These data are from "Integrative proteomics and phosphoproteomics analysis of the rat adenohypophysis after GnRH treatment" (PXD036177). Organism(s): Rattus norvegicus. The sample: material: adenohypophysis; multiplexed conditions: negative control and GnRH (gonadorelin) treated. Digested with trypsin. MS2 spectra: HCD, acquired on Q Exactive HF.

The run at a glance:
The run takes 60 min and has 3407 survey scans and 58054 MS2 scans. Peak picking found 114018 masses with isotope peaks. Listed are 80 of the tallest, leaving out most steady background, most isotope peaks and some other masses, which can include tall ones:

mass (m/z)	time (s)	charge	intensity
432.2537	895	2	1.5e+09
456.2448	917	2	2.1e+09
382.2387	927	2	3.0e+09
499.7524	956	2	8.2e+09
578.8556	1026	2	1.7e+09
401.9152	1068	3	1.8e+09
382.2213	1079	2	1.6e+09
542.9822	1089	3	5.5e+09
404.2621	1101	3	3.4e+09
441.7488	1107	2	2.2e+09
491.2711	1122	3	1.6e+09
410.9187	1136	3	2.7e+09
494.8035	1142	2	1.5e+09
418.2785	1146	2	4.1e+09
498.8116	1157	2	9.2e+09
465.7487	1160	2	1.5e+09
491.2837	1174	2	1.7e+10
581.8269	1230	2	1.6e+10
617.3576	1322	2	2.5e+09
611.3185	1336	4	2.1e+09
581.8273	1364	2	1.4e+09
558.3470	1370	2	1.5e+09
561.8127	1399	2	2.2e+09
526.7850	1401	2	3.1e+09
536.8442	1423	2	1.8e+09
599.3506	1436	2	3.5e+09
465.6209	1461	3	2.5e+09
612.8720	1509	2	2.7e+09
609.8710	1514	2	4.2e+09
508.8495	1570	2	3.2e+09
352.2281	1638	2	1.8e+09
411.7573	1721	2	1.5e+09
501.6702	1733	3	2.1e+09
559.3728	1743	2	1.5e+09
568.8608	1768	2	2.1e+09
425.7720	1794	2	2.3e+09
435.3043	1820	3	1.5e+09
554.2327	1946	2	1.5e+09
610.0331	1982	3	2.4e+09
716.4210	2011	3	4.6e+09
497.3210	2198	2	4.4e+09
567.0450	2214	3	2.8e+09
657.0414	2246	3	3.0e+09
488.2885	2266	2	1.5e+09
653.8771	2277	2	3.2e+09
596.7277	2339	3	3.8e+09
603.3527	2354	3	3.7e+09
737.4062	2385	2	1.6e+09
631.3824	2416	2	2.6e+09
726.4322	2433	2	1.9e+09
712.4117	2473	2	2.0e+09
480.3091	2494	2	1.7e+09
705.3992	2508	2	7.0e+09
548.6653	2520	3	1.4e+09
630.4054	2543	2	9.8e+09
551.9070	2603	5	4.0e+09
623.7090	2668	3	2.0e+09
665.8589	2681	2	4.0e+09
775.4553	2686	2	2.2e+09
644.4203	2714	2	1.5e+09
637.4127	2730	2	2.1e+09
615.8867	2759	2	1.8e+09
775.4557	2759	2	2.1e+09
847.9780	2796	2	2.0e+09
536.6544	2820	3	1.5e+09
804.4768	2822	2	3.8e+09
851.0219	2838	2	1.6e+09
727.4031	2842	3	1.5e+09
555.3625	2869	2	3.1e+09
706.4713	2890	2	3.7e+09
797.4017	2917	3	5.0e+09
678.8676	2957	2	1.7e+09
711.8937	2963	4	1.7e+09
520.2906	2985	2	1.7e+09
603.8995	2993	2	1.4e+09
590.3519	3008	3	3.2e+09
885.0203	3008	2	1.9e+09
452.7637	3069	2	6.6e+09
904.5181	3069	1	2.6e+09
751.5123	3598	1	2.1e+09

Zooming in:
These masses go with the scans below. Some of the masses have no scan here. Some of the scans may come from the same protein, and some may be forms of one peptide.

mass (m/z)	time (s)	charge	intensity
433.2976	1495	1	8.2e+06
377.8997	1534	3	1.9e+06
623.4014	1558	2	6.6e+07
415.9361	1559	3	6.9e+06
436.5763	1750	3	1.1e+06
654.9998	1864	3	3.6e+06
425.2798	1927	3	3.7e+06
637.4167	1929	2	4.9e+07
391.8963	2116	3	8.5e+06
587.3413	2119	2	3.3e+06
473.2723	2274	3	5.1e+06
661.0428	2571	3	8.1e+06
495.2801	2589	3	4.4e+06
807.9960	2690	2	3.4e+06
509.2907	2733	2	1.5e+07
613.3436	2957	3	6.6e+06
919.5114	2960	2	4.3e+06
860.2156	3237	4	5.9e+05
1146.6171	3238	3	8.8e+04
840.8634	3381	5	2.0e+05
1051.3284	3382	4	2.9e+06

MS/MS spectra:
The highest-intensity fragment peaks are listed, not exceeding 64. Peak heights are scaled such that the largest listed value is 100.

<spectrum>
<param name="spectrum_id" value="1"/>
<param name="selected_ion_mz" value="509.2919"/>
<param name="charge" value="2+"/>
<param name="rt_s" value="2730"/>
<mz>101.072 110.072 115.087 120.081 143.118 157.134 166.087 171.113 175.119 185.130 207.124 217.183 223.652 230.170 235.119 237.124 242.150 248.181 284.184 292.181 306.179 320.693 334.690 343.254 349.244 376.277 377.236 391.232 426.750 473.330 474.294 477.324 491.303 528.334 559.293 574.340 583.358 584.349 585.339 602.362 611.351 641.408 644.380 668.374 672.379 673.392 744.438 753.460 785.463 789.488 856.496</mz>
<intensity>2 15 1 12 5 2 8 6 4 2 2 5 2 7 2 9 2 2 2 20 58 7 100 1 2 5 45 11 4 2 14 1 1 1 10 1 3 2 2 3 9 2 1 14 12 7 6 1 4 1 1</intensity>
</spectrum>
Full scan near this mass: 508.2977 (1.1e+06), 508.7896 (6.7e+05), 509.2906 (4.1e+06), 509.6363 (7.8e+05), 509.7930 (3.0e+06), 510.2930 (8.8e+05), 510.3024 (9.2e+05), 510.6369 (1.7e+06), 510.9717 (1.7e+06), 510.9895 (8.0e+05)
What it could be:
* [TMT6plex]-FPHGIAF: 98%
Assigned peaks: imm H (110.072), imm F (120.081), internal GI-28 (143.118), internal IA-28 (157.134), y1 (166.087), internal GI (171.113), internal IA (185.130), internal PH-28 (207.124), intact tag (230.170), internal PH (235.119), y2 (237.124), internal GIA (242.150), b4(2+) (334.690), a1 (349.244), b1 (377.236), b5(2+) (391.232), b6(2+) (426.750), b2 (474.294), a3 (583.358), b3 (611.351), b4 (668.374)

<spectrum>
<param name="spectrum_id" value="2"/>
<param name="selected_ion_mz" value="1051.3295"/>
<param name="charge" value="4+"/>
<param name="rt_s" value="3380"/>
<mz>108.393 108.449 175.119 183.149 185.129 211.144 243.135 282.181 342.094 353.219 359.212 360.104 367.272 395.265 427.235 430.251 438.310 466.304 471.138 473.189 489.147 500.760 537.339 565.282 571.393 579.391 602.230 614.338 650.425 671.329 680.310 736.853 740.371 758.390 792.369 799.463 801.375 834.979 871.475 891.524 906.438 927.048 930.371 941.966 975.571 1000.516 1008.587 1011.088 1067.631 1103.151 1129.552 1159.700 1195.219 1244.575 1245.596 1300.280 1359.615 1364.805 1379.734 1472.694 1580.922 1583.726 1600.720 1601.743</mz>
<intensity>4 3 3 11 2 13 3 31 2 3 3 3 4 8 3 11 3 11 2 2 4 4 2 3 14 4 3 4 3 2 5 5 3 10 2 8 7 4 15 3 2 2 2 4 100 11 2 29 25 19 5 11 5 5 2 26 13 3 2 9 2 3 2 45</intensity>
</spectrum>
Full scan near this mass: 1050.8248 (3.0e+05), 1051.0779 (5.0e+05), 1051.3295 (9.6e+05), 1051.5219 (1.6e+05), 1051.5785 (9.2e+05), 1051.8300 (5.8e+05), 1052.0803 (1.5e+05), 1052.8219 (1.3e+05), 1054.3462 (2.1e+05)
What it could be:
* [TMT6plex]-EAPSGSLEEDDLEPLALALAPALAPAPAPRPPQDLIGLR isolated at M+2: 99%
Assigned peaks: y1 (175.119), internal PL-28 (183.149), internal LA (185.129), internal PL (211.144), internal LE (243.135), internal PLA (282.181), internal EDD-18 (342.094), internal ALAP (353.219), b1 (359.212), internal EDD (360.104), internal PLAL (395.265), b2 (430.251), internal PLALA (466.304), internal EDDL (473.189), internal EEDD (489.147), y5 (571.393), internal PLALAL (579.391), b4 (614.338), b6 (758.390), y15(2+) (799.463), y16(2+) (834.979), b7 (871.475), y17(2+) (891.524), y18(2+) (927.048), y19(2+) (975.571), b8 (1000.516), y9 (1008.587), y20(2+) (1011.088), y21(2+) (1067.631), y22(2+) (1103.151), b9 (1129.552), y23(2+) (1159.700), y24(2+) (1195.219), y26(2+) (1300.280), b11 (1359.615), y27(2+) (1364.805), b12 (1472.694), b13-18 (1583.726), b13 (1601.743)

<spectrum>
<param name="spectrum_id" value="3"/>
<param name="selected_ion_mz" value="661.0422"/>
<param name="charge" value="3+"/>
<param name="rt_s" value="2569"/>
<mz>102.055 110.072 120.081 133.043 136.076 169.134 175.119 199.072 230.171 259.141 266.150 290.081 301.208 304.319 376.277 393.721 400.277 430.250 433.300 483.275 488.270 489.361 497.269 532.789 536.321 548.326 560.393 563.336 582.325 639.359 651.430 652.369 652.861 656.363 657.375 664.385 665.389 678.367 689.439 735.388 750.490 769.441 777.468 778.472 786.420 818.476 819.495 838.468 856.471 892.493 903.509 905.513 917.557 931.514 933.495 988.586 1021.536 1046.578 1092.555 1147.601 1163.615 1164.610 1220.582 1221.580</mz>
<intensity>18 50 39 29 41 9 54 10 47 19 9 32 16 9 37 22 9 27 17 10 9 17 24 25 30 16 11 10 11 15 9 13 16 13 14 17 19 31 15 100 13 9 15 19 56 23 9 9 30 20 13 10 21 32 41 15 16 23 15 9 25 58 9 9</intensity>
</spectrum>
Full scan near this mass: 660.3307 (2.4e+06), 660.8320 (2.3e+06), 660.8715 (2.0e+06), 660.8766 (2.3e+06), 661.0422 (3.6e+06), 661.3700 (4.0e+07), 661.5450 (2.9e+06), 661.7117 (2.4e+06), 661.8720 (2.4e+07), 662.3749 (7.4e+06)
What it could be:
* [TMT6plex]-SPQNLSHAVEEALK[TMT6plex]: 99%
Assigned peaks: imm E (102.055), imm H (110.072), intact tag (230.171), y1 (376.277), b7-18(2+) (488.270), y2 (489.361), b7(2+) (497.269), b8(2+) (532.789), y3 (560.393), y8(2+) (563.336), b9(2+) (582.325), b4 (656.363), y4 (689.439), b5 (769.441), y5 (818.476), b6-18 (838.468), b6 (856.471), y6 (917.557), y7 (988.586), b8-18 (1046.578)
Probably mixed in: [TMT6plex]-AELNEFLTR, charge 2, m/z 661.37; its peaks: y1 (175.119), b2 (430.250), y4 (536.321), b4 (657.375), b5 (786.420), y7 (892.493), b6 (933.495), y8 (1021.536)

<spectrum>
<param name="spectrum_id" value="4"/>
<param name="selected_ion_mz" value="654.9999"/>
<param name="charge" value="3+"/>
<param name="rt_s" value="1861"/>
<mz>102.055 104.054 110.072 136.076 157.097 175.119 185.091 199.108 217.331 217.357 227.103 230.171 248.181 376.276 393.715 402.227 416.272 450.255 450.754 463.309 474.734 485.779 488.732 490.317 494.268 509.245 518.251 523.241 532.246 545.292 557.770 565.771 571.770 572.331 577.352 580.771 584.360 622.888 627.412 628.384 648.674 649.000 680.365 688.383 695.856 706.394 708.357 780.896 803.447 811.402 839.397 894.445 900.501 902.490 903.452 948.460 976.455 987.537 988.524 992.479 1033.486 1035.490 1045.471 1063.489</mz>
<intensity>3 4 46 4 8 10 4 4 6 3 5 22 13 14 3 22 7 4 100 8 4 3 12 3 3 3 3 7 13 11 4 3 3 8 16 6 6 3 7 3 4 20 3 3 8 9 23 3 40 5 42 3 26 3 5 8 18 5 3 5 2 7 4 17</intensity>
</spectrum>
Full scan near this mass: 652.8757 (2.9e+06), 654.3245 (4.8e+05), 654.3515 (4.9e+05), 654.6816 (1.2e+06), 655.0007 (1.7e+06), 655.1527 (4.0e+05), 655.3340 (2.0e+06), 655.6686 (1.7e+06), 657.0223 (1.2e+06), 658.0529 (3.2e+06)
What it could be:
* [TMT6plex]-WEYMHSPPENSK[TMT6plex]: 99%
Assigned peaks: imm E (102.055), imm M (104.054), imm H (110.072), imm Y (136.076), internal SP-28 (157.097), internal SP (185.091), internal PE-28 (199.108), internal PE (227.103), intact tag (230.171), y1 (376.276), y5-17(2+) (393.715), y5(2+) (402.227), y6(2+) (450.754), y2 (463.309), b5(2+) (488.732), y7(2+) (494.268), b6-18(2+) (523.241), b6(2+) (532.246), b2 (545.292), b7-18(2+) (571.770), y3 (577.352), b7(2+) (580.771), precursor-18(3+) (649.000), a3 (680.365), y4-18 (688.383), y4 (706.394), b3 (708.357), y5 (803.447), a4 (811.402), b4 (839.397), y6 (900.501), a5 (948.460), b5 (976.455), y7 (987.537), a6 (1035.490), b6-18 (1045.471), b6 (1063.489)

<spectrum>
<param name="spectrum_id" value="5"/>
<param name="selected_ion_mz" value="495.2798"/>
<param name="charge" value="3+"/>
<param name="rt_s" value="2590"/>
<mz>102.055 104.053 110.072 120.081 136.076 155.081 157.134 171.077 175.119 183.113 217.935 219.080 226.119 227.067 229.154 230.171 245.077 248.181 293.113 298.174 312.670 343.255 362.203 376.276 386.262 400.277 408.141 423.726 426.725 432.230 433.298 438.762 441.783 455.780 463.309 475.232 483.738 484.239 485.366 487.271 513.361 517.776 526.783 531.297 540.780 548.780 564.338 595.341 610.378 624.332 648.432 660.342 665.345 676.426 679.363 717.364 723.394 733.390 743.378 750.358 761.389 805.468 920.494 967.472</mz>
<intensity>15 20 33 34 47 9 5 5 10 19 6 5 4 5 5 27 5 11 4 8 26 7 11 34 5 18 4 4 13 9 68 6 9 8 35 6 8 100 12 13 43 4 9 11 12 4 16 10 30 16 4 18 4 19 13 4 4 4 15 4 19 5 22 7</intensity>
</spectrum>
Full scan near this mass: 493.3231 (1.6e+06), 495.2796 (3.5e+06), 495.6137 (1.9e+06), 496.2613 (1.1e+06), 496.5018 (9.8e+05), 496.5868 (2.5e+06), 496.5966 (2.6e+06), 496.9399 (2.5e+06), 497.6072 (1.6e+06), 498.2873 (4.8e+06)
What it could be:
* [TMT6plex]-LGIYEDMGK[TMT6plex]: 99%
Assigned peaks: imm E (102.055), imm M (104.053), imm Y (136.076), intact tag (230.171), b1 (343.255), y1 (376.276), b2 (400.277), internal YED (408.141), y2 (433.298), a3 (485.366), b3 (513.361), y3 (564.338), a4 (648.432), b4 (676.426), y4 (679.363), b5 (805.468), b6 (920.494)

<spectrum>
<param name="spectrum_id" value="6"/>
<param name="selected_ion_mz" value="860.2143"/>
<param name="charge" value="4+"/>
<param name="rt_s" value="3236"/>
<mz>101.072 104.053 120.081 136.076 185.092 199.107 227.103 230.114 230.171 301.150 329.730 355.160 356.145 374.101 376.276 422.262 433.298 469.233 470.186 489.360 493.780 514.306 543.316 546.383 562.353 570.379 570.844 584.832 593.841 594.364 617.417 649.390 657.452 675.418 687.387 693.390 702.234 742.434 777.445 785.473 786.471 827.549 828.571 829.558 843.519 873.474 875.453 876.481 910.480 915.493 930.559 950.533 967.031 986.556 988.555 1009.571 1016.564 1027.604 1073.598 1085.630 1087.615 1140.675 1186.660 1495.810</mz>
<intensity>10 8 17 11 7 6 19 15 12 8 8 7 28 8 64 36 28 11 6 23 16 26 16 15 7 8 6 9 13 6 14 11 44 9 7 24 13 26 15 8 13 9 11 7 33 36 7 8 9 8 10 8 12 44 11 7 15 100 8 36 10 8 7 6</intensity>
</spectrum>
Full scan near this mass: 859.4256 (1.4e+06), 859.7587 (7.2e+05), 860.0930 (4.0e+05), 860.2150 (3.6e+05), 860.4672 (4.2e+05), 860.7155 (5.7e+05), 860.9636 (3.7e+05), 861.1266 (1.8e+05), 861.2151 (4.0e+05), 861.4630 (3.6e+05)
What it could be:
* [TMT6plex]-NILGDMLVTQALDSQNPEELPSPEQLK[TMT6plex]: 99%
Assigned peaks: imm Q (101.072), imm M (104.053), internal PS (185.092), internal PE-28 (199.107), internal PE (227.103), internal TQ (230.114), intact tag (230.171), internal TQA (301.150), internal PEQ (355.160), internal PEE (356.145), y1 (376.276), y5(2+) (422.262), internal PEEL (469.233), internal NPEE (470.186), y2 (489.360), y7(2+) (514.306), b3 (570.379), y8(2+) (570.844), y3 (617.417), b5 (742.434), y5 (843.519), b6 (873.474), y6 (930.559), b7 (986.556), y7-18 (1009.571), y7 (1027.604), b8 (1085.630), y8 (1140.675), b9 (1186.660), y11 (1495.810)

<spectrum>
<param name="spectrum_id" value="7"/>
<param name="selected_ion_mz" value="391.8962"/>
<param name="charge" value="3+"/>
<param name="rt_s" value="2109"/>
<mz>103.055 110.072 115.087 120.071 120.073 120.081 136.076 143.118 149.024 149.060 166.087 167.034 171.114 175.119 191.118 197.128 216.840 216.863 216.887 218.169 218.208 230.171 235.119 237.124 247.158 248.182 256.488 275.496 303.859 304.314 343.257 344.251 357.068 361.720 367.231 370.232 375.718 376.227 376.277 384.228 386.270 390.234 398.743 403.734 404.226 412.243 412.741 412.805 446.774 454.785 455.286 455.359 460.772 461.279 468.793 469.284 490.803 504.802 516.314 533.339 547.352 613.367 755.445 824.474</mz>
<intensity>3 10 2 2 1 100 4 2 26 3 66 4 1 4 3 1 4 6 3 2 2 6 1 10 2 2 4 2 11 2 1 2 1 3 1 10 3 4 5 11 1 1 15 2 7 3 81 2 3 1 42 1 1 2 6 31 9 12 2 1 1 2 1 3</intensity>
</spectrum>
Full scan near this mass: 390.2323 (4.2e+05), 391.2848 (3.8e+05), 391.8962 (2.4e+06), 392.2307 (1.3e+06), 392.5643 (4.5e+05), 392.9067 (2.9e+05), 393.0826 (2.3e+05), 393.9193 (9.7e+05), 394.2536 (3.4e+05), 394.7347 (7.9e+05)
Against scan 1, this peptide measures about 156.10 Da heavier. The peaks in common include that scan's y1 and y2. Shifted by that mass, divided by the ion's charge: scan 1's b1 to 533.339 (b2 here), b4 to 824.474 (b5 here), b4(2+) to 412.741 (b5(2+) here), b5(2+) to 469.284 (b6(2+) here), b6(2+) to 504.802 (b7(2+) here).
What it could be:
* [TMT6plex]-RFPHGIAF: 99%
Assigned peaks: imm H (110.072), imm F (120.081), internal GI-28 (143.118), y1 (166.087), internal GI (171.114), intact tag (230.171), internal PH (235.119), y2 (237.124), b4-17(2+) (375.718), b4(2+) (384.228), b1 (386.270), b5-18(2+) (403.734), b5-17(2+) (404.226), b5(2+) (412.741), b6-17(2+) (460.772), b6(2+) (469.284), b7(2+) (504.802), b2-17 (516.314), b2 (533.339), b3-17 (613.367), b5 (824.474)

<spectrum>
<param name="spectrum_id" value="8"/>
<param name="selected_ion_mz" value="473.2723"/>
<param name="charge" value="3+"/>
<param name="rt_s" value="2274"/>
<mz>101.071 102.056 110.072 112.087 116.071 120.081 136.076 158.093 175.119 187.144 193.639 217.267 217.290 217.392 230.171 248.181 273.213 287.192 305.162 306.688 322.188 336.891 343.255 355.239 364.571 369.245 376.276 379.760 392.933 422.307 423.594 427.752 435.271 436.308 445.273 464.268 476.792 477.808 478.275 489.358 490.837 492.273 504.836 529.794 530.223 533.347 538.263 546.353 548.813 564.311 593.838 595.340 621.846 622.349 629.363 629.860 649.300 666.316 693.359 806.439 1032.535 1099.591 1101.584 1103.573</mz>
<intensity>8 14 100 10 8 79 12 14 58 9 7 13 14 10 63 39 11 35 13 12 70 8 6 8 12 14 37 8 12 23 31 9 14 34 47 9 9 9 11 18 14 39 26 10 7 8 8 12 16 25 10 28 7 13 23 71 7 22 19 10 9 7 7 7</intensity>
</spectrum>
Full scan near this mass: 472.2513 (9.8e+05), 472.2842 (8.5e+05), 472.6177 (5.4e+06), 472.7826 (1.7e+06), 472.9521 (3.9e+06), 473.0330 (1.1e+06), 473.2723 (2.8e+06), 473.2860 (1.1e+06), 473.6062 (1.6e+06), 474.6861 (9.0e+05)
What it could be:
* [TMT6plex]-RPELEEIFR: 99%
Assigned peaks: imm E (102.056), imm R-17 (112.087), imm F (120.081), y1-17 (158.093), y1 (175.119), b1(2+) (193.639), intact tag (230.171), y2-17 (305.162), b3(2+) (306.688), y2 (322.188), b5(2+) (427.752), y3 (435.271), b6(2+) (492.273), b7(2+) (548.813), y4 (564.311), b3-17 (595.340), b8(2+) (622.349), y5 (693.359), y6 (806.439), y8 (1032.535)

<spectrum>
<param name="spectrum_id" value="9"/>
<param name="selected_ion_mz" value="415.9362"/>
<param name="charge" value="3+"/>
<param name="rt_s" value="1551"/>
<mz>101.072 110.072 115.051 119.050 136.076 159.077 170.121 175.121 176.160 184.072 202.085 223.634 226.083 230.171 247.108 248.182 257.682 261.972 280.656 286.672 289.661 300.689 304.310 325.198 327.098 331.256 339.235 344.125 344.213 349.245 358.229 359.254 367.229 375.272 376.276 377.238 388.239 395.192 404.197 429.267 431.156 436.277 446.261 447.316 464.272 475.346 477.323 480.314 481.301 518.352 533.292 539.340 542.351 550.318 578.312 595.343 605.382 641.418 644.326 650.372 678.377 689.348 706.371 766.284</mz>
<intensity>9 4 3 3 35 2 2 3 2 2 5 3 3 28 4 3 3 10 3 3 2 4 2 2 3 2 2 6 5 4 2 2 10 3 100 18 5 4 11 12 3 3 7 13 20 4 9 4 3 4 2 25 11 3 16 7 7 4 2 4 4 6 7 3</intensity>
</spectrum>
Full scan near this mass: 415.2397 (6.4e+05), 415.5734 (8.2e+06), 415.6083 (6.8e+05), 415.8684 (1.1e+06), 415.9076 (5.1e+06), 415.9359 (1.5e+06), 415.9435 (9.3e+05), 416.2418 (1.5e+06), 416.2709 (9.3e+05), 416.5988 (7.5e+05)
What it could be:
* [TMT6plex]-QAIVSAAK[TMT6plex]: 95%
Assigned peaks: imm Q (101.072), intact tag (230.171), y5-17(2+) (344.213), b1 (358.229), y1-17 (359.254), y1 (376.276), b2 (429.267), y7-17(2+) (436.277), y2 (447.316), y3 (518.352), b3 (542.351), y4 (605.382), b4 (641.418)

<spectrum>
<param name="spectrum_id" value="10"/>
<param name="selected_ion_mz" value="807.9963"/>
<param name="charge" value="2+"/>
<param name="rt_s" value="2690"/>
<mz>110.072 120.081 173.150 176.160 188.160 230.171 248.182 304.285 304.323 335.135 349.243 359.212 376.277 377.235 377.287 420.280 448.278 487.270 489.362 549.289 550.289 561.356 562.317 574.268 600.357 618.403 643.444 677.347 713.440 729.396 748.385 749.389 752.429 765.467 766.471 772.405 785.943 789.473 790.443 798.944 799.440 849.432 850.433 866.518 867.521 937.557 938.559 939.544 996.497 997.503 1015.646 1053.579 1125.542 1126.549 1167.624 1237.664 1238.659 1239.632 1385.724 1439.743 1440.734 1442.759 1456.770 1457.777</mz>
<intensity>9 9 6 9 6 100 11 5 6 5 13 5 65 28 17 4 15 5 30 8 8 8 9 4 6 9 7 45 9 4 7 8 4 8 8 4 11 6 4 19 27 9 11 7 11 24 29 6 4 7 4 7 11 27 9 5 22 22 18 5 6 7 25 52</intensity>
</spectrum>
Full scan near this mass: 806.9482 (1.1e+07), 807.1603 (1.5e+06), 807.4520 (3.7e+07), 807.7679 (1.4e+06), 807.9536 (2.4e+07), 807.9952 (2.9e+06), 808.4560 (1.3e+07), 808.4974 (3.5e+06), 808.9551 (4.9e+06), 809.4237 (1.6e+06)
What it could be:
* [TMT6plex]-EQLLIEVGQK[TMT6plex]: 90%
Assigned peaks: intact tag (230.171), b1 (359.212), y1 (376.277), b2 (487.270), y3 (561.356), b3 (600.357), b4 (713.440), y5 (789.473), b6-18 (937.557), y7 (1015.646)

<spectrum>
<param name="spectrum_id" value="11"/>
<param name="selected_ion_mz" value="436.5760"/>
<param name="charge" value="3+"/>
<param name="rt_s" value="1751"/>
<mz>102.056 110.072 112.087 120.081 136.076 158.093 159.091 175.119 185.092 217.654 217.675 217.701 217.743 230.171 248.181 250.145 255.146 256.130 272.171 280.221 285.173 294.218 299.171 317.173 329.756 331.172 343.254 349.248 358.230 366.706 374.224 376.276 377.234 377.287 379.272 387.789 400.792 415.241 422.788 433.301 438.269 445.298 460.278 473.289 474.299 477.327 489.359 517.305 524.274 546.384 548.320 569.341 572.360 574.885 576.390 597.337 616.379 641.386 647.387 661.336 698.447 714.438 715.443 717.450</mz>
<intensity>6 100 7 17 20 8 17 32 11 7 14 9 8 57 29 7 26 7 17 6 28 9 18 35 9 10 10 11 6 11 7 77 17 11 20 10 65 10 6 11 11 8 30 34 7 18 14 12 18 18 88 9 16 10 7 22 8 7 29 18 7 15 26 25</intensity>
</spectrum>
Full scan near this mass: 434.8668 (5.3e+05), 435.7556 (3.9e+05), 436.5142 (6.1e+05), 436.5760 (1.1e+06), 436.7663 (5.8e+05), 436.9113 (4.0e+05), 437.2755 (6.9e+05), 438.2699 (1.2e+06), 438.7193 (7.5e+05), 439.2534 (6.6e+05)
What it could be:
* [TMT6plex]-FM[Oxidation]HVLYPR: 99%
Assigned peaks: imm H (110.072), imm R-17 (112.087), imm F (120.081), imm Y (136.076), y1-17 (158.093), y1 (175.119), intact tag (230.171), y2-17 (255.146), y2 (272.171), b3(2+) (331.172), a1 (349.248), b1 (377.234), precursor-64(3+) (415.241), b2-64 (460.278), b2 (524.274), y4 (548.320), b3-64 (597.337), y5 (647.387), b3 (661.336)

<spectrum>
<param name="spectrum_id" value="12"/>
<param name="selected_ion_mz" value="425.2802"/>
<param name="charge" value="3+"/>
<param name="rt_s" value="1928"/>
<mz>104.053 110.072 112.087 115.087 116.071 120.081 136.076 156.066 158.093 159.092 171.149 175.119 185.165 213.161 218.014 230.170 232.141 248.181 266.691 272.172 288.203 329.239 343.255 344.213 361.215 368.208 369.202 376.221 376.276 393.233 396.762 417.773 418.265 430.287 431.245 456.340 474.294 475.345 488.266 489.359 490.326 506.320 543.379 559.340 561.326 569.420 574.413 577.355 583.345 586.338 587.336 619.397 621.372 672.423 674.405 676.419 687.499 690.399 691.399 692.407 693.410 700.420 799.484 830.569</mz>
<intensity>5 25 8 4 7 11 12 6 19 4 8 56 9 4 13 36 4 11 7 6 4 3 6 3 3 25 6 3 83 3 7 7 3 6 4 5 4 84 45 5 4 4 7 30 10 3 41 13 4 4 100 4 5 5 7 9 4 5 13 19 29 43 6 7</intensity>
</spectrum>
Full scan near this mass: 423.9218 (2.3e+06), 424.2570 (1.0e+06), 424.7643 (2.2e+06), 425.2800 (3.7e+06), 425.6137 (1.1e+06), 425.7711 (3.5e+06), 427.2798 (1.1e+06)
What it could be:
* [TMT6plex]-NSGVIVVK[TMT6plex]: 99%
Assigned peaks: internal VI-28 (185.165), internal VI (213.161), intact tag (230.170), b1 (344.213), y1 (376.276), b2 (431.245), y2 (475.345), b3 (488.266), a4 (559.340), y3 (574.413), b4 (587.336), a5 (672.423), y4 (687.499), b5 (700.420), b6 (799.484)

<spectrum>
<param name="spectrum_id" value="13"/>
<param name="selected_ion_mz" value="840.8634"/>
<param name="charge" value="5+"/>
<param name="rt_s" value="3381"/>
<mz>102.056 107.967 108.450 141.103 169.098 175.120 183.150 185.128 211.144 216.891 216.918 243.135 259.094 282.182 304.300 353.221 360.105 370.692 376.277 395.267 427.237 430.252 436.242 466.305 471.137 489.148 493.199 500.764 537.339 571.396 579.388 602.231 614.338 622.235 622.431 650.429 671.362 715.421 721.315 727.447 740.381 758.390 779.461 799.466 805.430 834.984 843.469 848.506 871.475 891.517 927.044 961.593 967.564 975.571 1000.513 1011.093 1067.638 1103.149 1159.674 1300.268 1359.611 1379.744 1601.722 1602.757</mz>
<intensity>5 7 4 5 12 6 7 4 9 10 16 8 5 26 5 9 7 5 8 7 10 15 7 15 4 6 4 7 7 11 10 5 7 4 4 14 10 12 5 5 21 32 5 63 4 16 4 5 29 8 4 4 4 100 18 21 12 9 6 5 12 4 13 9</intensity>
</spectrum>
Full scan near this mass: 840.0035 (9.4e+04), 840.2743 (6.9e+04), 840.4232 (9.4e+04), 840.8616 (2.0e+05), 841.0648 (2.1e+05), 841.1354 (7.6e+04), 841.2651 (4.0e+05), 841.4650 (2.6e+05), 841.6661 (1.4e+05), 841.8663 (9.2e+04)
What it could be:
* [TMT6plex]-EAPSGSLEEDDLEPLALALAPALAPAPAPRPPQDLIGLR: 99%
Assigned peaks: imm E (102.056), internal AP-28 (141.103), internal AP (169.098), y1 (175.120), internal PL-28 (183.150), internal LA (185.128), internal PL (211.144), internal LE (243.135), internal EE (259.094), internal PLA (282.182), internal ALAP (353.221), internal EDD (360.105), internal PLAL (395.267), b2 (430.252), internal PLALA (466.305), internal EEDD (489.148), y5 (571.396), internal PLALAL (579.388), b4 (614.338), b5 (671.362), y13(2+) (715.421), b6-18 (740.381), b6 (758.390), y15(2+) (799.466), y16(2+) (834.984), b7 (871.475), y17(2+) (891.517), y18(2+) (927.044), y19(2+) (975.571), b8 (1000.513), y20(2+) (1011.093), y21(2+) (1067.638), y22(2+) (1103.149), y26(2+) (1300.268), b11 (1359.611)

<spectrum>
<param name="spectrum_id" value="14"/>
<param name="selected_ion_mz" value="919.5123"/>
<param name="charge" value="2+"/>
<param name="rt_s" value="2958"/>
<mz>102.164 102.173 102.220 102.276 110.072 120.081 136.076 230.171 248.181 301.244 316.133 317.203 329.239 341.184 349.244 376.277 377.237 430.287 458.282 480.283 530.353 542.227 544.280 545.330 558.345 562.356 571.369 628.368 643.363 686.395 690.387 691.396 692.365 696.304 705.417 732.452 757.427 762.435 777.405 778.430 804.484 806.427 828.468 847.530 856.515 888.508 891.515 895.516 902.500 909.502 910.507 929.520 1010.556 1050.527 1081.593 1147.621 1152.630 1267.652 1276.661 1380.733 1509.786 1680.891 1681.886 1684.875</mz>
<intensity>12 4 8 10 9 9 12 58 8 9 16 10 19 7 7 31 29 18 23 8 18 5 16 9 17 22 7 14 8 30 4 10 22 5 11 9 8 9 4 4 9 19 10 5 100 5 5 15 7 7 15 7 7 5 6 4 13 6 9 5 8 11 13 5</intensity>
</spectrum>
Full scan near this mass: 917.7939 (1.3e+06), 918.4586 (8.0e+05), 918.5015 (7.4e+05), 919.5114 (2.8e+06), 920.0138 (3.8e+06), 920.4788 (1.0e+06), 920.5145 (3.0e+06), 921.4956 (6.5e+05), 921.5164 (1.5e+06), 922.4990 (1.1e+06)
What it could be:
* [TMT6plex]-VELDAATFAEWK[TMT6plex]: 99%
Assigned peaks: imm F (120.081), intact tag (230.171), a1 (301.244), b1 (329.239), y1 (376.277), a2 (430.287), b2 (458.282), y2-17 (545.330), y2 (562.356), b3 (571.369), b4 (686.395), y3 (691.396), b5 (757.427), y4 (762.435), b6 (828.468), y5 (909.502), precursor-18(2+) (910.507), b7 (929.520), y6 (1010.556), y7 (1081.593), b9 (1147.621), y8 (1152.630), y9 (1267.652), b10 (1276.661), y10 (1380.733), y11 (1509.786)

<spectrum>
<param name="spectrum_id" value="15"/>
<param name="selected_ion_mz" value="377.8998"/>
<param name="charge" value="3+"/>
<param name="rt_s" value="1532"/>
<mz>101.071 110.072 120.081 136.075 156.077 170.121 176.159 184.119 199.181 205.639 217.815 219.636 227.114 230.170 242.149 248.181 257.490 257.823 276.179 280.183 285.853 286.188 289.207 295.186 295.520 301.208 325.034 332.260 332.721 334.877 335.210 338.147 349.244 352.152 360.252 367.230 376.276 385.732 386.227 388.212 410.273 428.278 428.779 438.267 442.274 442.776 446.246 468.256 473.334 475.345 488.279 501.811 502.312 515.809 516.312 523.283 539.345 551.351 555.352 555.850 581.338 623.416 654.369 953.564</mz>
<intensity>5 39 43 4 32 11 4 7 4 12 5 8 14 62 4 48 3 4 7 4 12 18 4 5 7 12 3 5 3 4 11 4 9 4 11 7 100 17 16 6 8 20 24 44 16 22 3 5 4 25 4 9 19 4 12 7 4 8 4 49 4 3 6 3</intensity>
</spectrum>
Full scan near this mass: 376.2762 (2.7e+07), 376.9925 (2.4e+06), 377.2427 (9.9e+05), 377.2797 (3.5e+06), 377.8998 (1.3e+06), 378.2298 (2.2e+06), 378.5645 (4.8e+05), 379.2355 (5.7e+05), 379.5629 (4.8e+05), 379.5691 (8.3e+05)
What it could be:
* [TMT6plex]-AHLLLQAH: 98%
Assigned peaks: imm Q (101.071), imm H (110.072), y1 (156.077), b2(2+) (219.636), y2 (227.114), intact tag (230.170), b3(2+) (276.179), b1 (301.208), b4(2+) (332.721), y3-17 (338.147), a2 (410.273), b2 (438.267), y4 (468.256), b3 (551.351), y5 (581.338)

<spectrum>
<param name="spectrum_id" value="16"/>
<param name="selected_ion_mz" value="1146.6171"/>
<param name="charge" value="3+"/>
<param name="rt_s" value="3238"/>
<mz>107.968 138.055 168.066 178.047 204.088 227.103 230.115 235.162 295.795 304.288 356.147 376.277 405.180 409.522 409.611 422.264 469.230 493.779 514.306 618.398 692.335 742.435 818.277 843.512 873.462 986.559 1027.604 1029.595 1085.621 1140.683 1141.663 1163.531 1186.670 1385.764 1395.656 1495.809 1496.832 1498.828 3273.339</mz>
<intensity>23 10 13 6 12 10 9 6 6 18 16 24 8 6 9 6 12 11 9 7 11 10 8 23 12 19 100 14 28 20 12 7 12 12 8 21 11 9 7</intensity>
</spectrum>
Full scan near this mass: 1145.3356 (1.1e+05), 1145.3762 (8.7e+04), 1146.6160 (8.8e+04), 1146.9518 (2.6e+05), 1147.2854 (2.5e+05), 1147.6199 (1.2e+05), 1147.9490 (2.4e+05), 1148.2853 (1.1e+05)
The same neutral mass as scan 6, at another charge and at about the same time. Recurring here: that scan's b9, y1, y5, y5(2+), y7, y7(2+), y8 and y11.
What it could be:
* [TMT6plex]-NILGDMLVTQALDSQNPEELPSPEQLK[TMT6plex]: 90%
Assigned peaks: internal PE (227.103), internal TQ (230.115), internal PEE (356.147), y1 (376.277), y5(2+) (422.264), internal PEEL (469.230), y7(2+) (514.306), b5 (742.435), y5 (843.512), b6 (873.462), b7 (986.559), y7 (1027.604), b8 (1085.621), y8 (1140.683), b9 (1186.670), b11 (1385.764), y11 (1495.809), b12 (1498.828)

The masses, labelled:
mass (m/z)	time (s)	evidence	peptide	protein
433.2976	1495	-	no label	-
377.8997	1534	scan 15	[TMT6plex]-AHLLLQAH	Ascc3
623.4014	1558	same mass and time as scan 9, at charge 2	[TMT6plex]-QAIVSAAK[TMT6plex]	Cpne3
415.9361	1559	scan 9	[TMT6plex]-QAIVSAAK[TMT6plex]	Cpne3
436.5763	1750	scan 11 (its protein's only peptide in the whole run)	[TMT6plex]-FM[Oxidation]HVLYPR	Yipf6 (rests on one peptide)
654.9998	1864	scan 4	[TMT6plex]-WEYMHSPPENSK[TMT6plex]	Cpox
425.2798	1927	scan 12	[TMT6plex]-NSGVIVVK[TMT6plex]	Cpne3
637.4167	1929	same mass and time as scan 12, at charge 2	[TMT6plex]-NSGVIVVK[TMT6plex]	Cpne3
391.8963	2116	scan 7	[TMT6plex]-RFPHGIAF	Naga
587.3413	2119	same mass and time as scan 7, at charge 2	[TMT6plex]-RFPHGIAF	Naga
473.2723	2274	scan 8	[TMT6plex]-RPELEEIFR	Plcd3
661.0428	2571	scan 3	[TMT6plex]-SPQNLSHAVEEALK[TMT6plex]	Sympk
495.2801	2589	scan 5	[TMT6plex]-LGIYEDMGK[TMT6plex]	Naga
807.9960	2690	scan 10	[TMT6plex]-EQLLIEVGQK[TMT6plex]	Ascc3
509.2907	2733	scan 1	[TMT6plex]-FPHGIAF	Naga
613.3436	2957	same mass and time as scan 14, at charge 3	[TMT6plex]-VELDAATFAEWK[TMT6plex]	Naga
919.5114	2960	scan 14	[TMT6plex]-VELDAATFAEWK[TMT6plex]	Naga
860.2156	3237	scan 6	[TMT6plex]-NILGDMLVTQALDSQNPEELPSPEQLK[TMT6plex]	Plcd3
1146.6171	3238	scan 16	[TMT6plex]-NILGDMLVTQALDSQNPEELPSPEQLK[TMT6plex]	Plcd3
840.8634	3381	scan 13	[TMT6plex]-EAPSGSLEEDDLEPLALALAPALAPAPAPRPPQDLIGLR	Sympk
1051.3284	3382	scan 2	[TMT6plex]-EAPSGSLEEDDLEPLALALAPALAPAPAPRPPQDLIGLR isolated at M+2	Sympk

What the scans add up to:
- Scans 1, 5, 7 and 14: 4 peptides of Alpha-N-acetylgalactosaminidase (Naga, Q66H12). These scans cover residues 97-104, 116-124 and 138-149 of its 415 residues.
- Scans 2, 3 and 13: 2 peptides of Symplekin scaffold protein (Sympk, A0A0G2K1E5). These scans cover residues 1228-1266 and 1370-1383 of its 1398 residues.
- Scans 6, 8 and 16: 2 peptides of Phosphoinositide phospholipase C (Plcd3, A0ABK0LMR7). These scans cover residues 249-257 and 444-470 of its 785 residues.
- Scans 9 and 12: 2 peptides of Copine 3 (Cpne3, D3ZLA3). These scans cover residues 358-365 and 534-541 of its 628 residues.
- Scans 10 and 15: 2 peptides of Activating signal cointegrator 1 complex subunit 3 (Ascc3, F1LPQ2). These scans cover residues 952-961 and 1891-1898 of its 2197 residues.